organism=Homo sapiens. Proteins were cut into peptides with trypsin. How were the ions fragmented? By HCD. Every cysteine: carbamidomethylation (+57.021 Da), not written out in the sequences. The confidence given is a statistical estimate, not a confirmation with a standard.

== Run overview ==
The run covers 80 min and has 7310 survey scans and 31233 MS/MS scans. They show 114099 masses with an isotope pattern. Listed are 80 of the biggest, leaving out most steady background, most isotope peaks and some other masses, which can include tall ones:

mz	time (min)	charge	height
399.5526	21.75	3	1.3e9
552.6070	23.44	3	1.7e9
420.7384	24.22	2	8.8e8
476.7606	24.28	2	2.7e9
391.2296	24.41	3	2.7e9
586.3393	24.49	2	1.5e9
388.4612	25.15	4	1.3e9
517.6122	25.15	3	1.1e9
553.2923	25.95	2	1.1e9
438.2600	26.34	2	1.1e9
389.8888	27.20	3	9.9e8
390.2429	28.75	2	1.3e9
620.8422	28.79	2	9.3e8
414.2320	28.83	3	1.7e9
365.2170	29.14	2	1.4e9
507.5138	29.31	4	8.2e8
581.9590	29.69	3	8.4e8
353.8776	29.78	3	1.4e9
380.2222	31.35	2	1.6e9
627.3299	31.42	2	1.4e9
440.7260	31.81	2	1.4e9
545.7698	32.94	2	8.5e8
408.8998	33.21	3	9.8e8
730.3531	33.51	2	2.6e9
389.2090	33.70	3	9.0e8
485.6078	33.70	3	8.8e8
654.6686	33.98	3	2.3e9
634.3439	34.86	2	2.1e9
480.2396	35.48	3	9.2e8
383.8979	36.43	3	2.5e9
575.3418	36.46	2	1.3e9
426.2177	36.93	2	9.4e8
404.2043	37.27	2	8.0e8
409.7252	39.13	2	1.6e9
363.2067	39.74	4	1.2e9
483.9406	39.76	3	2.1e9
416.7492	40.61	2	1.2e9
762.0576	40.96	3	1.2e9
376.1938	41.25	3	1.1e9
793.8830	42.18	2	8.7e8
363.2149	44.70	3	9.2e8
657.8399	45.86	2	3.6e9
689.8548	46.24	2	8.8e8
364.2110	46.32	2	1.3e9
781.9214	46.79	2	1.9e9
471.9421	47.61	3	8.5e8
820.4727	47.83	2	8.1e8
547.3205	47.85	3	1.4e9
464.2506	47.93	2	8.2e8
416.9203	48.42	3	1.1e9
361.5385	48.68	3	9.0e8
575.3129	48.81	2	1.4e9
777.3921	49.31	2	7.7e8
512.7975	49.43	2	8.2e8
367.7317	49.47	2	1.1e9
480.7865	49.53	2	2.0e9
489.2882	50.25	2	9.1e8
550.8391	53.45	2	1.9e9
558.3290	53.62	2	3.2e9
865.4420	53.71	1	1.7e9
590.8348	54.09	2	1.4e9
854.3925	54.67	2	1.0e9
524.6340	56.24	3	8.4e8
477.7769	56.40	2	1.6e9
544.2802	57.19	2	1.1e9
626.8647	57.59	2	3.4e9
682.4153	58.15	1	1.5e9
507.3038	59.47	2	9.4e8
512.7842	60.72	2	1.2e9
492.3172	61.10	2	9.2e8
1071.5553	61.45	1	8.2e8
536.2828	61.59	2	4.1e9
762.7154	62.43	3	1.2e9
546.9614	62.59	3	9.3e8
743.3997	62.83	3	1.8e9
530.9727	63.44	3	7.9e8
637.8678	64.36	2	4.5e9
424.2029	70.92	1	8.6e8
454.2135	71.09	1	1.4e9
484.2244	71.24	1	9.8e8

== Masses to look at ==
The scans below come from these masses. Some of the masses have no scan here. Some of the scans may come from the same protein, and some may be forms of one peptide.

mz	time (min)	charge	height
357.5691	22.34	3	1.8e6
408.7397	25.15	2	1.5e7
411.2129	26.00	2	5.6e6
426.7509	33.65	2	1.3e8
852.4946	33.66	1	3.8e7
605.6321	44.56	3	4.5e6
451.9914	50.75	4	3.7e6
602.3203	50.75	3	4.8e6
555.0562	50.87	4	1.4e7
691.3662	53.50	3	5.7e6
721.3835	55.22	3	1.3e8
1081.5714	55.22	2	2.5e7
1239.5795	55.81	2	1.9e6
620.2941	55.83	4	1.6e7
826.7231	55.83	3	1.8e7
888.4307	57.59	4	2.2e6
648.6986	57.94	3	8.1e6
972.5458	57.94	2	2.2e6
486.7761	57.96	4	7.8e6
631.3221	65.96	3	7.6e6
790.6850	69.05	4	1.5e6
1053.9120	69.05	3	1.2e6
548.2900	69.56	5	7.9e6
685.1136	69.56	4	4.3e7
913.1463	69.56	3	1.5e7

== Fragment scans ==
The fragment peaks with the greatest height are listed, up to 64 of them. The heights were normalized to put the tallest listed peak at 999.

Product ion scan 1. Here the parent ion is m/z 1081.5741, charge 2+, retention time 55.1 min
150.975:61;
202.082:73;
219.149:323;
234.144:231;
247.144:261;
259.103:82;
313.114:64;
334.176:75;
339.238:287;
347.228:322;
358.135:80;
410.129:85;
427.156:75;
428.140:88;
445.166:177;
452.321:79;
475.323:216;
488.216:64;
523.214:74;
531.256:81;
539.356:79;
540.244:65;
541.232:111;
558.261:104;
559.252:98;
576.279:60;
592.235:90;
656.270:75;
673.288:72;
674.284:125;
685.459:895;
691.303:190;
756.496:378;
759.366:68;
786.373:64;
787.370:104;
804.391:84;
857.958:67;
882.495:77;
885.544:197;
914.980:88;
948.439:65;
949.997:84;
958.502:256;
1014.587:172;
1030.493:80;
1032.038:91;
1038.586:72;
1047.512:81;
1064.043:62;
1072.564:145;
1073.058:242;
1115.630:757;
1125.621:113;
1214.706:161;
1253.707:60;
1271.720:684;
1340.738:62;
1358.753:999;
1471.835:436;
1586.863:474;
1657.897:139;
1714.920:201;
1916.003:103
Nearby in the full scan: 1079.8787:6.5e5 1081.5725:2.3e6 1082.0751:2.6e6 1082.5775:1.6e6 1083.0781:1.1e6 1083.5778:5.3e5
Assigned peaks: 202.082: int(SN), 219.149: a2, 234.144: y2, 247.144: b2, 259.103: int(SNG), 334.176: b3, 339.238: int(PLK), 347.228: y3, 358.135: int(NGAD), 452.321: int(PLKL), 475.323: y4, 488.216: b5-NH3, 539.356: int(PLKLS), 558.261: b6-H2O, 559.252: b6-NH3, 576.279: b6, 673.288: b7-H2O, 674.284: b7-NH3, 685.459: y6, 691.303: b7, 756.496: y7, 786.373: b8-H2O, 804.391: b8, 857.958: y17 2+, 885.544: y8, 914.980: y18 2+, 948.439: b10, 949.997: y19-NH3 2+, 958.502: y19 2+, 1014.587: y9, 1032.038: y20 2+, 1047.512: b11, 1072.564: prec-H2O 2+, 1073.058: prec-NH3 2+, 1115.630: y10, 1214.706: y11, 1253.707: y12-H2O, 1271.720: y12, 1340.738: y13-H2O, 1358.753: y13, 1471.835: y14, 1586.863: y15, 1657.897: y16, 1714.920: y17, 1916.003: y19
Candidate sequences:
* VFSNGADLSGVTEEAPLKLSK, 99%
From: Alpha-1-antitrypsin (SERPINA1, P01009)

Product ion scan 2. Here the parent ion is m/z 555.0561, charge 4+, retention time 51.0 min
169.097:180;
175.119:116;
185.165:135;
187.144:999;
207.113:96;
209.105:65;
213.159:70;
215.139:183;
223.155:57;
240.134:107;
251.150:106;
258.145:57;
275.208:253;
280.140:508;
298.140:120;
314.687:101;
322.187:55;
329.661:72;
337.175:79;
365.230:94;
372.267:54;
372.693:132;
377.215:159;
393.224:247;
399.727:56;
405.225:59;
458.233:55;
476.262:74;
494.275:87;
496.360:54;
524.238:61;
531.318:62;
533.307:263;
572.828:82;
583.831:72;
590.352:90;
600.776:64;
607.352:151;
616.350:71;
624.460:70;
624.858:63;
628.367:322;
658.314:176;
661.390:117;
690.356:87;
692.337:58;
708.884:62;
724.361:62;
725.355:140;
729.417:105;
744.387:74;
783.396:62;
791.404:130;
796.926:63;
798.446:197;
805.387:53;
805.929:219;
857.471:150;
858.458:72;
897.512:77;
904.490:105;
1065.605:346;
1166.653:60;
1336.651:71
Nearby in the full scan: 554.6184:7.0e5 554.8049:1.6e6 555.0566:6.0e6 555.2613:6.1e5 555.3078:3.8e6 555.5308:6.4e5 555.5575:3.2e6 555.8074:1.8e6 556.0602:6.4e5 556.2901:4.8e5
Assigned peaks: -
Candidate sequences: no peptide assigned

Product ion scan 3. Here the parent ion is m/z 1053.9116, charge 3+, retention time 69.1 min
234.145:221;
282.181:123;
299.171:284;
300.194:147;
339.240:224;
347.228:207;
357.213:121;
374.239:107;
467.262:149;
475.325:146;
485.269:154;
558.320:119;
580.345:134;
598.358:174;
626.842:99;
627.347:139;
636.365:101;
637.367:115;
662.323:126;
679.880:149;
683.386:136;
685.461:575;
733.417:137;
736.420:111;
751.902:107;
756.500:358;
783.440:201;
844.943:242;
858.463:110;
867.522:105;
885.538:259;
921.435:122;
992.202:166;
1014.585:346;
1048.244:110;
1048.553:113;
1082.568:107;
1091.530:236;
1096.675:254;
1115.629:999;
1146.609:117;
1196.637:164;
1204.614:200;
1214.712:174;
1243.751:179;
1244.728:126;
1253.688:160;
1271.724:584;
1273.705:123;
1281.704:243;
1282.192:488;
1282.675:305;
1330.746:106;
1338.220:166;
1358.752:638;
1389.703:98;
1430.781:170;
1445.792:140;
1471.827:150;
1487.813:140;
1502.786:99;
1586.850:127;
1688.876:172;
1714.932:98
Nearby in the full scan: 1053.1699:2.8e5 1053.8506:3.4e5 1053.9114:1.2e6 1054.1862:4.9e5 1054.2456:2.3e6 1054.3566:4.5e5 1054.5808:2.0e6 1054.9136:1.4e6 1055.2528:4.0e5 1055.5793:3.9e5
Compared with scan 1, the neutral mass is about 997.58 Da heavier. The peaks in common include that scan's y9, y10, y11, y12, y13, y14, y15 and y17. Shifted by that mass: that scan's b7 to 1688.876 (b17 here).
Assigned peaks: 234.145: y2, 282.181: b3-H2O, 299.171: int(LGQ), 300.194: b3, 339.240: int(PLK), 347.228: y3, 357.213: b4, 467.262: b5-H2O, 475.325: y4, 485.269: b5, 558.320: y10 2+, 580.345: b6-H2O, 598.358: b6, 627.347: y12-H2O 2+, 636.365: y12 2+, 637.367: b7-H2O, 679.880: y13 2+, 685.461: y6, 736.420: y14 2+, 751.902: b15 2+, 756.500: y7, 844.943: b17 2+, 867.522: y8-H2O, 885.538: y8, 1014.585: y9, 1048.244: prec-NH3 3+, 1096.675: b11, 1115.629: y10, 1196.637: y23 2+, 1214.712: y11, 1243.751: b12, 1253.688: y12-H2O, 1271.724: y12, 1281.704: y25 2+, 1338.220: y26 2+, 1358.752: y13, 1430.781: y28 2+, 1445.792: b14, 1471.827: y14, 1586.850: y15, 1688.876: b17, 1714.932: y17
Candidate sequences:
* SVLGQLGITKVFSN[+0.9840]GADLSGVTEEAPLKLSK, 90%
From: Alpha-1-antitrypsin (SERPINA1, P01009)

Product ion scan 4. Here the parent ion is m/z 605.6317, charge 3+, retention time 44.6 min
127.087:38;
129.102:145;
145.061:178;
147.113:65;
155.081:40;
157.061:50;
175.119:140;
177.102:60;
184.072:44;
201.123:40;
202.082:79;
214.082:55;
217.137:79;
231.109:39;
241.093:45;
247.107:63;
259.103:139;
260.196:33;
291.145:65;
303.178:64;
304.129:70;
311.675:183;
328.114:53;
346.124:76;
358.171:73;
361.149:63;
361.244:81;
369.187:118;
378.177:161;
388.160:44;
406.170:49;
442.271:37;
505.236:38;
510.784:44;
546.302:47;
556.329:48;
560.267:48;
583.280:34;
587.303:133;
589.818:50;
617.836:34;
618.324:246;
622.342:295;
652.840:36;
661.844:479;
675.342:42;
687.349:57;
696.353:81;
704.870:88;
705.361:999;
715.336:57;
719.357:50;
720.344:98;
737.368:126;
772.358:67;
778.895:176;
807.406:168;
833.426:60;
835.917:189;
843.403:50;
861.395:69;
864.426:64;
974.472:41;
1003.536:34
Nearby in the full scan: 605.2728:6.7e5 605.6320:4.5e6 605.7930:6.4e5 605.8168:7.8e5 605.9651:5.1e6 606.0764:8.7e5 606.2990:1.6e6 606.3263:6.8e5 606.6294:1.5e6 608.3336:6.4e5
Assigned peaks: -
Candidate sequences: no peptide assigned

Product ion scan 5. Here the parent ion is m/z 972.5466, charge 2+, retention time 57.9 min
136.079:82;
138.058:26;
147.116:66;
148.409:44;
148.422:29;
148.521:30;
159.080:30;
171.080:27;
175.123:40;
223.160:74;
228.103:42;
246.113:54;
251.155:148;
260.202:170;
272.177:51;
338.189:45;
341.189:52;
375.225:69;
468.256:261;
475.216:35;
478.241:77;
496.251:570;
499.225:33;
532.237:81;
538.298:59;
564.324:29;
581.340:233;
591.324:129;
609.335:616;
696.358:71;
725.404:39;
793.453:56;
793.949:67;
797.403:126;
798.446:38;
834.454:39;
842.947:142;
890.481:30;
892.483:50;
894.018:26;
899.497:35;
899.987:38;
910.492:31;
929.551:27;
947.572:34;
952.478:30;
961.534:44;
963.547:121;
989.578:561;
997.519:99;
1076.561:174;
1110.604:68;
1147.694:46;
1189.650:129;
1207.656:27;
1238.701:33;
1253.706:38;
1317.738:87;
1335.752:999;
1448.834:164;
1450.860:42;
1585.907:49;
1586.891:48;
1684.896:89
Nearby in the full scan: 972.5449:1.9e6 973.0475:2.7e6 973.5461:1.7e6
Assigned peaks: 136.079: imm. Y, 341.189: b4-H2O, 375.225: y3, 468.256: a5, 478.241: b5-H2O, 496.251: b5, 538.298: y4, 581.340: a6, 591.324: b6-H2O, 609.335: b6, 696.358: y6, 793.453: y14 2+, 793.949: y14 2+ M+1, 797.403: y7, 842.947: b16 2+, 890.481: b17-H2O 2+, 892.483: y8-H2O, 899.497: b17 2+, 910.492: y8, 929.551: b9-H2O, 947.572: b9, 963.547: prec-H2O 2+, 997.519: y9, 1110.604: y10, 1147.694: b11, 1238.701: y11, 1317.738: y12-H2O, 1335.752: y12, 1448.834: y13, 1585.907: y14, 1684.896: b16
Candidate sequences:
* SASLHLPKLSITGTYDLK, 99%
From: Alpha-1-antitrypsin (SERPINA1, P01009)

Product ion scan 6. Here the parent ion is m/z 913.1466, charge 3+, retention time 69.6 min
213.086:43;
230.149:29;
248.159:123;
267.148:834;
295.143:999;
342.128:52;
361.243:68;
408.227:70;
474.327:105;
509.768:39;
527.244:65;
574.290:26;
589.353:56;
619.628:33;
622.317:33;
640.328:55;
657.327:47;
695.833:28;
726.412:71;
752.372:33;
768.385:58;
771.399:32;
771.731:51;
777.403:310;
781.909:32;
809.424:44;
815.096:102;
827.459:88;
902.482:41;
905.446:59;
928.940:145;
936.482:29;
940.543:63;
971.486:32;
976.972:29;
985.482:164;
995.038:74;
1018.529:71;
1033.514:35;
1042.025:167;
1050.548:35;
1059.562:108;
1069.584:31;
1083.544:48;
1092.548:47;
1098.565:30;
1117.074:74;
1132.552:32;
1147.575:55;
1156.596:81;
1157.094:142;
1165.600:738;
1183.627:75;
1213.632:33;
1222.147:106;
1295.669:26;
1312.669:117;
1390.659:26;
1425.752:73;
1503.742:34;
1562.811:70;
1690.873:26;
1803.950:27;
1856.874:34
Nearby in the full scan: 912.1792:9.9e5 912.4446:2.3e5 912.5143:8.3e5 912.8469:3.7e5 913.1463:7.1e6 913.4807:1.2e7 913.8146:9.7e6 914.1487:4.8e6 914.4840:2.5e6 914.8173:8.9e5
Assigned peaks: 213.086: int(PD), 230.149: y2-H2O, 248.159: y2, 267.148: a2, 295.143: b2, 342.128: int(PDE), 361.243: y3, 408.227: b3, 474.327: y4, 527.244: int(PDEGK), 589.353: y5, 640.328: int(PDEGKL), 726.412: y6, 777.403: y20 3+, 781.909: y13 2+, 815.096: y21 3+, 827.459: y7, 902.482: y15 2+, 940.543: y8, 995.038: y17 2+, 1050.548: y18-H2O 2+, 1059.562: y18 2+, 1069.584: y9, 1117.074: y19 2+, 1132.552: b19 2+, 1156.596: y20-H2O 2+, 1157.094: y20-NH3 2+, 1165.600: y20 2+, 1183.627: y10, 1213.632: y21-NH3 2+, 1222.147: y21 2+, 1295.669: y22 2+, 1312.669: b11, 1425.752: b12, 1562.811: y13, 1690.873: y14, 1803.950: y15
Candidate sequences:
* FFLPDEGKLQHLENELTHDIITK, 99%
From: Alpha-1-antitrypsin (SERPINA1, P01009)

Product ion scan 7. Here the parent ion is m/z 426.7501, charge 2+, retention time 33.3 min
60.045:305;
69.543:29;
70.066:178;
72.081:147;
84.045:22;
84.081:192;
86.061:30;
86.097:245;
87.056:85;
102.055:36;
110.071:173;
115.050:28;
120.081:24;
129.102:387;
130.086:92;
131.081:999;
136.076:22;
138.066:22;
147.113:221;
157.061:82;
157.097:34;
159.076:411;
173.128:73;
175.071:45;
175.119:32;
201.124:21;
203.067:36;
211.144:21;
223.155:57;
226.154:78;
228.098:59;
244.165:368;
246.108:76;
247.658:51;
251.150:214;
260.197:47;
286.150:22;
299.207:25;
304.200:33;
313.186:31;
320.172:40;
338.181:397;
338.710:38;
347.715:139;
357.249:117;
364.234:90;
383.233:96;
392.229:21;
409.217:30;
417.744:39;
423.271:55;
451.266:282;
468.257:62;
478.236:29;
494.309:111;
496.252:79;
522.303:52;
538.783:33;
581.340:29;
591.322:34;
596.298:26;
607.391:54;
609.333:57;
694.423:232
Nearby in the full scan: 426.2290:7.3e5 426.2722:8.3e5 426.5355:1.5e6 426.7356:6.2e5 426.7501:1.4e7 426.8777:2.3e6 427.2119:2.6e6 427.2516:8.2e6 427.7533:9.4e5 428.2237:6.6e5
Against scan 5, this peptide measures about 1091.59 Da lighter. Recurring here: scan 5's b5 and b6. Shifted by that mass, divided by the ion's charge: scan 5's y11 to 147.113 (y1 here), y12 to 244.165 (y2 here), y13 to 357.249 (y3 here), y14 to 494.309 (y4 here), y14 2+ to 247.658 (y4 2+ here).
Assigned peaks: 60.045: a1, 70.066: imm. P, 84.081: imm. K-NH3, 86.097: imm. L/I, 110.071: imm. H, 129.102: y1-H2O, 130.086: y1-NH3, 131.081: a2, 147.113: y1, 159.076: b2, 173.128: int(SL-CO), 201.124: int(SL), 211.144: int(LP), 223.155: int(LH-CO), 226.154: y2-H2O, 228.098: b3-H2O, 244.165: y2, 246.108: b3, 247.658: y4 2+, 251.150: int(LH), 304.200: y5 2+, 320.172: int(SLH-H2O), 338.181: int(SLH), 338.710: y6-H2O 2+, 347.715: y6 2+, 357.249: y3, 364.234: int(LHL), 383.233: y7 2+, 409.217: int(ASLH), 417.744: prec-H2O 2+, 451.266: int(SLHL), 468.257: a5, 478.236: b5-H2O, 494.309: y4, 496.252: b5, 581.340: a6, 591.322: b6-H2O, 607.391: y5, 609.333: b6, 694.423: y6
Candidate sequences:
* SASLHLPK, 99%
From: Alpha-1-antitrypsin (SERPINA1, P01009)

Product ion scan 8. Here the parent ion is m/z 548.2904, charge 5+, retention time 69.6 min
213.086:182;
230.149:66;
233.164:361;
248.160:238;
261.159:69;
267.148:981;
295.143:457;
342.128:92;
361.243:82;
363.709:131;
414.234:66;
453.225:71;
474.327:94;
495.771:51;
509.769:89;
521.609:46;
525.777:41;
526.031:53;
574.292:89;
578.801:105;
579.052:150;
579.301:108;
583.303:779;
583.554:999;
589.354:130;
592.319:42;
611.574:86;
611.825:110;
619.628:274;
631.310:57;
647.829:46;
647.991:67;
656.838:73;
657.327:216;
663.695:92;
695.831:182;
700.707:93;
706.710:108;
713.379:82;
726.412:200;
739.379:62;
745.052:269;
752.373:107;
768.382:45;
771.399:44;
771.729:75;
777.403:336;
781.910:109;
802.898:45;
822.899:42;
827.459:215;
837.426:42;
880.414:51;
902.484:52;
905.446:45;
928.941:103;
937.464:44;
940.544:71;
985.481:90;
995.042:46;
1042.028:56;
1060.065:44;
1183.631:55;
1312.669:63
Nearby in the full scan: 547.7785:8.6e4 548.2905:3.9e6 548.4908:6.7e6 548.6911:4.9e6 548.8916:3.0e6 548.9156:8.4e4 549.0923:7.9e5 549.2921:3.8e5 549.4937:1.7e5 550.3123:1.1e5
Same neutral mass as scan 6, at another charge and at about the same time. Recurring here: that scan's y6, y7, y8, y10, y13 2+, y15 2+, y17 2+ and y20 3+.
Assigned peaks: 213.086: int(PD), 230.149: y2-H2O, 233.164: int(FL-CO), 248.160: y2, 261.159: int(FL), 267.148: a2, 295.143: b2, 342.128: int(PDE), 361.243: y3, 363.709: y6 2+, 414.234: y7 2+, 474.327: y4, 521.609: y13 3+, 579.301: b10-H2O 2+, 589.354: y5, 592.319: y10 2+, 647.829: b11-H2O 2+, 656.838: b11 2+, 663.695: y17 3+, 706.710: y18 3+, 713.379: b12 2+, 726.412: y6, 745.052: y19 3+, 777.403: y20 3+, 781.910: y13 2+, 827.459: y7, 837.426: y14-NH3 2+, 902.484: y15 2+, 940.544: y8, 995.042: y17 2+, 1183.631: y10, 1312.669: b11
Candidate sequences:
* FFLPDEGKLQHLENELTHDIITK, 99%
From: Alpha-1-antitrypsin (SERPINA1, P01009)

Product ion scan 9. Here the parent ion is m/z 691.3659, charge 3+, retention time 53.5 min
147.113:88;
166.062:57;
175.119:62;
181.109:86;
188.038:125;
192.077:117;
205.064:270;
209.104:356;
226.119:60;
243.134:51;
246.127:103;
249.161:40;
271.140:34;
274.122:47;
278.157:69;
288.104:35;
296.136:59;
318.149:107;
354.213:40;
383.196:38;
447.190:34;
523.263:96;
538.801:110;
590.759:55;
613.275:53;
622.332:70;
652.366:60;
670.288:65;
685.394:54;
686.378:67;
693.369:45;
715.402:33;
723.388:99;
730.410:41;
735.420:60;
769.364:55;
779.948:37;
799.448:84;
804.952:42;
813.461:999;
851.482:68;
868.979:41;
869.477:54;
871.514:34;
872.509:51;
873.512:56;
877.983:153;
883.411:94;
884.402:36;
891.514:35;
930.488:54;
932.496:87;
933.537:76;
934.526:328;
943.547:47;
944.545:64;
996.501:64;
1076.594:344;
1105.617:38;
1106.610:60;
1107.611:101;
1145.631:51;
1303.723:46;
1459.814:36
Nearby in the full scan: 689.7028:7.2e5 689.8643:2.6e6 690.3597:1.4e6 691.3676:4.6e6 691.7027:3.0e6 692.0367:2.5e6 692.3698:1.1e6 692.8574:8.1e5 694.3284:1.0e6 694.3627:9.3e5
Assigned peaks: 147.113: y1, 181.109: a2, 209.104: b2, 271.140: int(GVN), 278.157: y2, 296.136: b3, 318.149: int(SMV), 354.213: int(PQK), 538.801: y10 2+, 613.275: b6, 652.366: y12 2+, 723.388: y7, 730.410: y14 2+, 769.364: b8, 779.948: y15 2+, 851.482: y8, 883.411: b9, 932.496: y18 2+, 996.501: b10, 1076.594: y10, 1303.723: y12, 1459.814: y14
Candidate sequences:
* AHSSMVGVNLPQKAGGFLMK, 99%
From: Phosphoglycerate kinase 1 (PGK1, P00558)

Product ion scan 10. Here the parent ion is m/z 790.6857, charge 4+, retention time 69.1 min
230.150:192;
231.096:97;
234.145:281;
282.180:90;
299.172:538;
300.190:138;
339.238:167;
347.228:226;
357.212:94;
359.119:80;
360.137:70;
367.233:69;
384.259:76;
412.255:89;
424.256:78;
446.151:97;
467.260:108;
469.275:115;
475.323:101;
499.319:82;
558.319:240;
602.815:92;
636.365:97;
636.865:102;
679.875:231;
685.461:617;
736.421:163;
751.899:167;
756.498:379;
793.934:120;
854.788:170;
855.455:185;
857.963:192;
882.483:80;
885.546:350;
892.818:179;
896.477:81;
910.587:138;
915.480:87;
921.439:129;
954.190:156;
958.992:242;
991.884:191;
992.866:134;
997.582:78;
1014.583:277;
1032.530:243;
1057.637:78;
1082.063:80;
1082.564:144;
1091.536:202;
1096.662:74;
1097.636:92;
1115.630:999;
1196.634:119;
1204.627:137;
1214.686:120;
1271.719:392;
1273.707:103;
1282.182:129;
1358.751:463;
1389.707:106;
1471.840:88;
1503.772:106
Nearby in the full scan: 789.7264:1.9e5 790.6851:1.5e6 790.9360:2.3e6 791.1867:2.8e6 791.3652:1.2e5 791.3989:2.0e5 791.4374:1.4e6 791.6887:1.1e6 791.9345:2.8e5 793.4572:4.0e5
Same neutral mass as scan 3, at another charge and at about the same time. Shared peaks include scan 3's y11, y12, y12 2+, y13, y13 2+, y14, y14 2+ and y23 2+.
Assigned peaks: 230.150: int(TK), 231.096: int(TE), 234.145: y2, 282.180: b3-H2O, 299.172: int(LGQ), 300.190: b3, 339.238: int(PLK), 347.228: y3, 357.212: b4, 359.119: int(N[+0.9840]GAD), 360.137: int(TEE), 412.255: int(LGQL), 467.260: b5-H2O, 475.323: y4, 558.319: y10 2+, 636.365: y12 2+, 636.865: y12 2+ M+1, 679.875: y13 2+, 685.461: y6, 736.421: y14 2+, 756.498: y7, 793.934: y15 2+, 854.788: y25 3+, 857.963: y17 2+, 885.546: y8, 915.480: y18 2+, 954.190: y28 3+, 958.992: y19 2+, 991.884: y29 3+, 1014.583: y9, 1032.530: y20 2+, 1082.063: y21 2+, 1082.564: y21 2+ M+1, 1096.662: b11, 1115.630: y10, 1196.634: y23 2+, 1214.686: y11, 1271.719: y12, 1358.751: y13, 1471.840: y14
Candidate sequences:
* SVLGQLGITKVFSN[+0.9840]GADLSGVTEEAPLKLSK, 98%
From: Alpha-1-antitrypsin (SERPINA1, P01009)

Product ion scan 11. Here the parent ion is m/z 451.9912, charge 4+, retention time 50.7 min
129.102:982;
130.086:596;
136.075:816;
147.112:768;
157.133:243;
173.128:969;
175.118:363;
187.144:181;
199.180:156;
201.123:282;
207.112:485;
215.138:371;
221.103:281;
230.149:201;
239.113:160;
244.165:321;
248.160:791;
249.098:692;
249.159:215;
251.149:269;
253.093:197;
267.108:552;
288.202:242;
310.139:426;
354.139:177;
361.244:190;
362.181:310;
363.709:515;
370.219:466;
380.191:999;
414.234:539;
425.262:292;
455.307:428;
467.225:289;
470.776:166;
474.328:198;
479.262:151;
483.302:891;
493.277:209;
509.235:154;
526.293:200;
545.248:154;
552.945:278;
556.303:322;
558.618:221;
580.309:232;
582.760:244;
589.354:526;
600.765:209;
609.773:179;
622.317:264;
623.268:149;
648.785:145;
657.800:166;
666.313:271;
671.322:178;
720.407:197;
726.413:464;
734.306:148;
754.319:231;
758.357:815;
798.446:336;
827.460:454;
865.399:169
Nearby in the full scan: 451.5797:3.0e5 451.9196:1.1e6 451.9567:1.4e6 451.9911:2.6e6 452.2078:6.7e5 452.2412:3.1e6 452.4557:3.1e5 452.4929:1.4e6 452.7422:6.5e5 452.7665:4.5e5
Compared with scan 8, the neutral mass is about 932.48 Da lighter. Recurring here: scan 8's y2, y3, y4, y5, y6, y6 2+, y7 and y7 2+. Moved by the same mass: scan 8's b11 to 380.191 (b3 here).
Assigned peaks: 129.102: y1-H2O, 130.086: y1-NH3, 147.112: y1, 215.138: a2, 230.149: y2-H2O, 248.160: y2, 354.139: int(THD), 361.244: y3, 362.181: b3-H2O, 363.709: y6 2+, 380.191: b3, 414.234: y7 2+, 467.225: int(LTHD), 470.776: y8 2+, 474.328: y4, 479.262: int(HDII), 493.277: b4, 509.235: int(Q[+0.9840]HLE), 526.293: y9-H2O 2+, 589.354: y5, 622.317: b5, 657.800: b11-NH3 2+, 666.313: b11 2+, 726.413: y6, 827.460: y7, 865.399: b7
Candidate sequences:
* LQ[+0.9840]HLENELTHDIITK, 95%
From: Alpha-1-antitrypsin (SERPINA1, P01009)

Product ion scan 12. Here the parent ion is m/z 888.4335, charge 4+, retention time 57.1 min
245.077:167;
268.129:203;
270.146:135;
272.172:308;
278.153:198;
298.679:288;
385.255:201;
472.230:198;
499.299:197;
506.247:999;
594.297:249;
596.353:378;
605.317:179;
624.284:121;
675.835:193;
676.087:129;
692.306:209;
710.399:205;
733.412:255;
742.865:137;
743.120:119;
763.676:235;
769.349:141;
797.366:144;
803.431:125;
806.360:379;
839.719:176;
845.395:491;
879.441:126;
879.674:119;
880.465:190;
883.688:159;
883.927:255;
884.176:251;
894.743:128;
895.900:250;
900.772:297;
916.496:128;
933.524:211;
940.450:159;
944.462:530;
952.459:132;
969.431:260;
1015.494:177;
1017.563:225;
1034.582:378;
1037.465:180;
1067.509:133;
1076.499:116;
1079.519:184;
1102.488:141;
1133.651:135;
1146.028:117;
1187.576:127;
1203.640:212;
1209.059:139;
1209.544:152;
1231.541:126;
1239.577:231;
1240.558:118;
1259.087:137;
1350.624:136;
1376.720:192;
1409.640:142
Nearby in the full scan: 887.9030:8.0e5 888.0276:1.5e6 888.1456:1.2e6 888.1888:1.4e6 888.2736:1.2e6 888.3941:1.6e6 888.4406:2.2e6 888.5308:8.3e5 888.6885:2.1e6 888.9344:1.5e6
Assigned peaks: 245.077: int(ED), 278.153: y2, 472.230: b3, 506.247: y4, 594.297: b9 2+, 605.317: y5, 692.306: b16 3+, 733.412: y6, 763.676: b18 3+, 806.360: b19 3+, 845.395: b6, 880.465: y15 2+, 883.688: prec-H2O 4+, 883.927: prec-NH3 4+, 884.176: prec-NH3 4+ M+1, 895.900: b14 2+, 916.496: y8-NH3, 933.524: y8, 944.462: b7, 969.431: b15 2+, 1015.494: b25 3+, 1034.582: y9, 1133.651: y10, 1187.576: b9, 1239.577: y21 2+, 1350.624: b22-H2O 2+, 1376.720: y12
Candidate sequences:
* WERPFEVKDTEEEDFHVDQVTTVKVPMMK with an M+1 precursor, 99%
From: Alpha-1-antitrypsin (SERPINA1, P01009)

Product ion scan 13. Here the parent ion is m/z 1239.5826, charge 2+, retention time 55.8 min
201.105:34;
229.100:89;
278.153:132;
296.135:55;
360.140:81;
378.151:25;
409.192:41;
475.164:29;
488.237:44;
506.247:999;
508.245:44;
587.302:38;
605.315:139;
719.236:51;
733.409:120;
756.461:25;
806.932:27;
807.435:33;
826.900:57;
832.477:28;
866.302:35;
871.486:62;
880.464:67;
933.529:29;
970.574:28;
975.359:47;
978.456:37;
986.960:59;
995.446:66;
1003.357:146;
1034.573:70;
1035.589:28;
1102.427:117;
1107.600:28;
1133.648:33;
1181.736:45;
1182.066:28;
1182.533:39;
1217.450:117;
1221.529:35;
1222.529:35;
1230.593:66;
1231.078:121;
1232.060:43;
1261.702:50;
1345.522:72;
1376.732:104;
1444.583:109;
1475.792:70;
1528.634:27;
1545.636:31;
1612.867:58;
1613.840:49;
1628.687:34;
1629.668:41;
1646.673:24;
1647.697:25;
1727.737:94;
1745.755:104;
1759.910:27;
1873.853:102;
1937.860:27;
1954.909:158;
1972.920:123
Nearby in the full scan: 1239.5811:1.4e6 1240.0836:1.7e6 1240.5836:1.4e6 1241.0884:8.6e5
Assigned peaks: 201.105: int(PM-CO), 229.100: int(PM), 278.153: y2, 360.140: int(TEE), 409.192: y3, 475.164: b4, 488.237: y4-H2O, 506.247: y4, 605.315: y5, 719.236: b6, 733.409: y6, 806.932: y14 2+, 807.435: y14 2+ M+1, 832.477: y7, 866.302: b7, 880.464: y15 2+, 933.529: y8, 978.456: b17-NH3 2+, 986.960: b17 2+, 1003.357: b8, 1034.573: y9, 1102.427: b9, 1133.648: y10, 1182.066: y20 2+, 1217.450: b10, 1230.593: prec-H2O 2+, 1231.078: prec-NH3 2+, 1261.702: y11, 1345.522: b11, 1376.732: y12, 1444.583: b12, 1475.792: y13, 1545.636: b13, 1612.867: y14, 1628.687: b14-H2O, 1629.668: b14-NH3, 1646.673: b14, 1727.737: b15-H2O, 1745.755: b15, 1759.910: y15, 1873.853: b16, 1954.909: b17-H2O, 1972.920: b17
Candidate sequences:
* DTEEEDFHVDQVTTVKVPMMK, 99%
From: Alpha-1-antitrypsin (SERPINA1, P01009)

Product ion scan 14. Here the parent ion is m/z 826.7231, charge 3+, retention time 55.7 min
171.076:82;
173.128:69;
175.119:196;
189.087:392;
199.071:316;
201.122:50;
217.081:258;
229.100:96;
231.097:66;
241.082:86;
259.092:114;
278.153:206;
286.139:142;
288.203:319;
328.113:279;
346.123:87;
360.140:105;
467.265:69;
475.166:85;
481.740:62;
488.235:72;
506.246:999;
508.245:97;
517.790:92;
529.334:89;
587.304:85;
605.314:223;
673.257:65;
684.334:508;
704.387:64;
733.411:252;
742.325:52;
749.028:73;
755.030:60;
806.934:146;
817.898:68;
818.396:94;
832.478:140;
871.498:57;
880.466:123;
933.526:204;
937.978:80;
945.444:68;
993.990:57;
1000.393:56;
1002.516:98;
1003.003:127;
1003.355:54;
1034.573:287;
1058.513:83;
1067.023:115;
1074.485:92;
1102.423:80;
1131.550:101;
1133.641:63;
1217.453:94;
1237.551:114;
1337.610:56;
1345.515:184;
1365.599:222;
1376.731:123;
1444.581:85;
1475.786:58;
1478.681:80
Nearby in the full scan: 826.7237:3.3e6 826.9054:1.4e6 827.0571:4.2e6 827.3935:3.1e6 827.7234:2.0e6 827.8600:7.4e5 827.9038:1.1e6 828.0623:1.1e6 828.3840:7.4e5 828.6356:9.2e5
The same neutral mass as scan 13, in a different charge state and at about the same time. Shared peaks include scan 13's y7, y8, y9, y10, y12, y13, y14 2+ and y15 2+.
Assigned peaks: 173.128: int(VT-CO), 189.087: a2, 199.071: b2-H2O, 201.122: int(VT), 217.081: b2, 229.100: int(PM), 231.097: int(TE), 241.082: int(EE-H2O), 259.092: int(EE), 278.153: y2, 328.113: b3-H2O, 346.123: b3, 360.140: int(TEE), 467.265: y8 2+, 475.166: b4, 488.235: y4-H2O, 506.246: y4, 517.790: y9 2+, 605.314: y5, 673.257: b11 2+, 733.411: y6, 806.934: y14 2+, 832.478: y7, 880.466: y15 2+, 933.526: y8, 937.978: y16 2+, 993.990: y17-NH3 2+, 1003.355: b8, 1034.573: y9, 1058.513: y18-NH3 2+, 1067.023: y18 2+, 1102.423: b9, 1131.550: y19 2+, 1133.641: y10, 1217.453: b10, 1345.515: b11, 1376.731: y12, 1444.581: b12, 1475.786: y13
Candidate sequences:
* DTEEEDFHVDQVTTVKVPMMK, 99%
From: Alpha-1-antitrypsin (SERPINA1, P01009)

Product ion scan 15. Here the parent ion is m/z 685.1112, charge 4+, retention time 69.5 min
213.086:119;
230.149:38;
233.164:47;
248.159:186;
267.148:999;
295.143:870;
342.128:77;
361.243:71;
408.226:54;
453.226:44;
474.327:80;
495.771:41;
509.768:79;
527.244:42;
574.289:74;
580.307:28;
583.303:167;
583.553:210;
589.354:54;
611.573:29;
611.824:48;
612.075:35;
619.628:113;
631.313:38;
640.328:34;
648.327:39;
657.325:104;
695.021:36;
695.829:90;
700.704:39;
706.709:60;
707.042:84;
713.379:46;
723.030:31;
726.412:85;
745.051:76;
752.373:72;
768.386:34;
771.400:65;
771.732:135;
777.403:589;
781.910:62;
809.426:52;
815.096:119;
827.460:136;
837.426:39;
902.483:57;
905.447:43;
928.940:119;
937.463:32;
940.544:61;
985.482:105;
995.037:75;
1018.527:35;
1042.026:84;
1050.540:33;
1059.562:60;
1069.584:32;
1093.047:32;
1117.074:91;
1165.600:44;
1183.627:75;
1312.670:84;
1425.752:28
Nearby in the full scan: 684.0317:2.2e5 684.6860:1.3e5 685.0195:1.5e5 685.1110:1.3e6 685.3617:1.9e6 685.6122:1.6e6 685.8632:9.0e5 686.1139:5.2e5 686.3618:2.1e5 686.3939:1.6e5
The same neutral mass as scan 8, in a different charge state and at about the same time. Shared peaks include scan 8's y8, y10, y13 2+, y15 2+, y17 2+, y18 3+, y19 3+ and y20 3+.
Assigned peaks: 213.086: int(PD), 230.149: y2-H2O, 248.159: y2, 267.148: a2, 295.143: b2, 342.128: int(PDE), 361.243: y3, 408.226: b3, 474.327: y4, 527.244: int(PDEGK), 583.303: y20 4+, 583.553: y20 4+ M+1, 589.354: y5, 611.573: y21 4+, 611.824: y21 4+ M+1, 612.075: y21 4+ M+2, 640.328: int(PDEGKL), 648.327: b11-NH3 2+, 706.709: y18 3+, 707.042: y18 3+ M+1, 713.379: b12 2+, 726.412: y6, 745.051: y19 3+, 777.403: y20 3+, 781.910: y13 2+, 815.096: y21 3+, 827.460: y7, 837.426: y14-NH3 2+, 902.483: y15 2+, 940.544: y8, 995.037: y17 2+, 1059.562: y18 2+, 1069.584: y9, 1117.074: y19 2+, 1165.600: y20 2+, 1183.627: y10, 1312.670: b11, 1425.752: b12
Candidate sequences:
* FFLPDEGKLQHLENELTHDIITK, 99%
From: Alpha-1-antitrypsin (SERPINA1, P01009)

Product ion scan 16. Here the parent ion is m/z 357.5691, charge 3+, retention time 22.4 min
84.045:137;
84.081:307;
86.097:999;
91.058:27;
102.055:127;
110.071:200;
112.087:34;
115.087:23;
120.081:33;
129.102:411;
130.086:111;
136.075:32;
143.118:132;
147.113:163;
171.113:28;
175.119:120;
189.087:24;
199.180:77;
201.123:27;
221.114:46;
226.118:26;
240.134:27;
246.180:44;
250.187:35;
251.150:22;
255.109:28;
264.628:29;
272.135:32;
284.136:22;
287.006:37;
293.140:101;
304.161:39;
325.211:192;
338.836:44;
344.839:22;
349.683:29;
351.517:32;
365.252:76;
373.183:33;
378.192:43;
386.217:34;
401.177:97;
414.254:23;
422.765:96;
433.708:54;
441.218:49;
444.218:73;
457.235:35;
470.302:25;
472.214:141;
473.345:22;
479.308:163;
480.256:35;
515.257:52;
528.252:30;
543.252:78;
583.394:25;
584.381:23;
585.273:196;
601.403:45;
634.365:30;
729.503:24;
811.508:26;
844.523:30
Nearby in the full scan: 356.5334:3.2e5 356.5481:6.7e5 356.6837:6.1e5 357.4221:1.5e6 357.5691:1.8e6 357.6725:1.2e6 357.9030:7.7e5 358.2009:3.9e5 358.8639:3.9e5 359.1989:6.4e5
Assigned peaks: 84.045: imm. Q-NH3, 84.081: imm. K-NH3, 86.097: imm. L/I, 129.102: y1-H2O, 130.086: y1-NH3, 147.113: y1, 199.180: a2, 246.180: y2, 365.252: y6 2+, 414.254: y7-NH3 2+, 422.765: y7 2+, 470.302: b4, 473.345: y4, 479.308: y8 2+, 584.381: y5-NH3, 601.403: y5, 729.503: y6, 844.523: y7
Candidate sequences:
* ILDKQKVVK, 99%
From: cAMP-dependent protein kinase catalytic subunit alpha (PRKACA, P17612) (or a close relative)

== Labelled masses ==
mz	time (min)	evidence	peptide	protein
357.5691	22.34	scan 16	ILDKQKVVK	PRKACA (or a close relative)
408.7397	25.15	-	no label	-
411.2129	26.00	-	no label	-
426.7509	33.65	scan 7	SASLHLPK	SERPINA1
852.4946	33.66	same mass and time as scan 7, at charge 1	SASLHLPK	SERPINA1
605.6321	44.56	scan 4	no label	-
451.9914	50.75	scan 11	LQ[+0.9840]HLENELTHDIITK	SERPINA1
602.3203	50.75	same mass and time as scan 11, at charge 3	LQ[+0.9840]HLENELTHDIITK	SERPINA1
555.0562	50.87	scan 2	no label	-
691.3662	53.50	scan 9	AHSSMVGVNLPQKAGGFLMK	PGK1
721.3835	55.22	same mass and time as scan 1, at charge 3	VFSNGADLSGVTEEAPLKLSK	SERPINA1
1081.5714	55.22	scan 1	VFSNGADLSGVTEEAPLKLSK	SERPINA1
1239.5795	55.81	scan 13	DTEEEDFHVDQVTTVKVPMMK	SERPINA1
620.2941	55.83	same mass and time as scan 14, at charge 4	DTEEEDFHVDQVTTVKVPMMK	SERPINA1
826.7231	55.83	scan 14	DTEEEDFHVDQVTTVKVPMMK	SERPINA1
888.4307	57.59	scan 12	WERPFEVKDTEEEDFHVDQVTTVKVPMMK with an M+1 precursor	SERPINA1
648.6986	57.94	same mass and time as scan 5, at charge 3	SASLHLPKLSITGTYDLK	SERPINA1
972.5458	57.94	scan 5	SASLHLPKLSITGTYDLK	SERPINA1
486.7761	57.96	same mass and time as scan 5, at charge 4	SASLHLPKLSITGTYDLK	SERPINA1
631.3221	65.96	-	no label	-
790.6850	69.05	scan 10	SVLGQLGITKVFSN[+0.9840]GADLSGVTEEAPLKLSK	SERPINA1
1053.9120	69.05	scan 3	SVLGQLGITKVFSN[+0.9840]GADLSGVTEEAPLKLSK	SERPINA1
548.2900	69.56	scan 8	FFLPDEGKLQHLENELTHDIITK	SERPINA1
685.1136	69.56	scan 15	FFLPDEGKLQHLENELTHDIITK	SERPINA1
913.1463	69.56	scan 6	FFLPDEGKLQHLENELTHDIITK	SERPINA1

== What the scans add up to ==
- Scans 1, 3, 5, 6, 7, 8, 10, 11, 12, 13, 14 and 15: 8 peptides of Alpha-1-antitrypsin (SERPINA1, P01009). These scans cover residues 218-246, 276-298 and 307-355 of its 418 residues.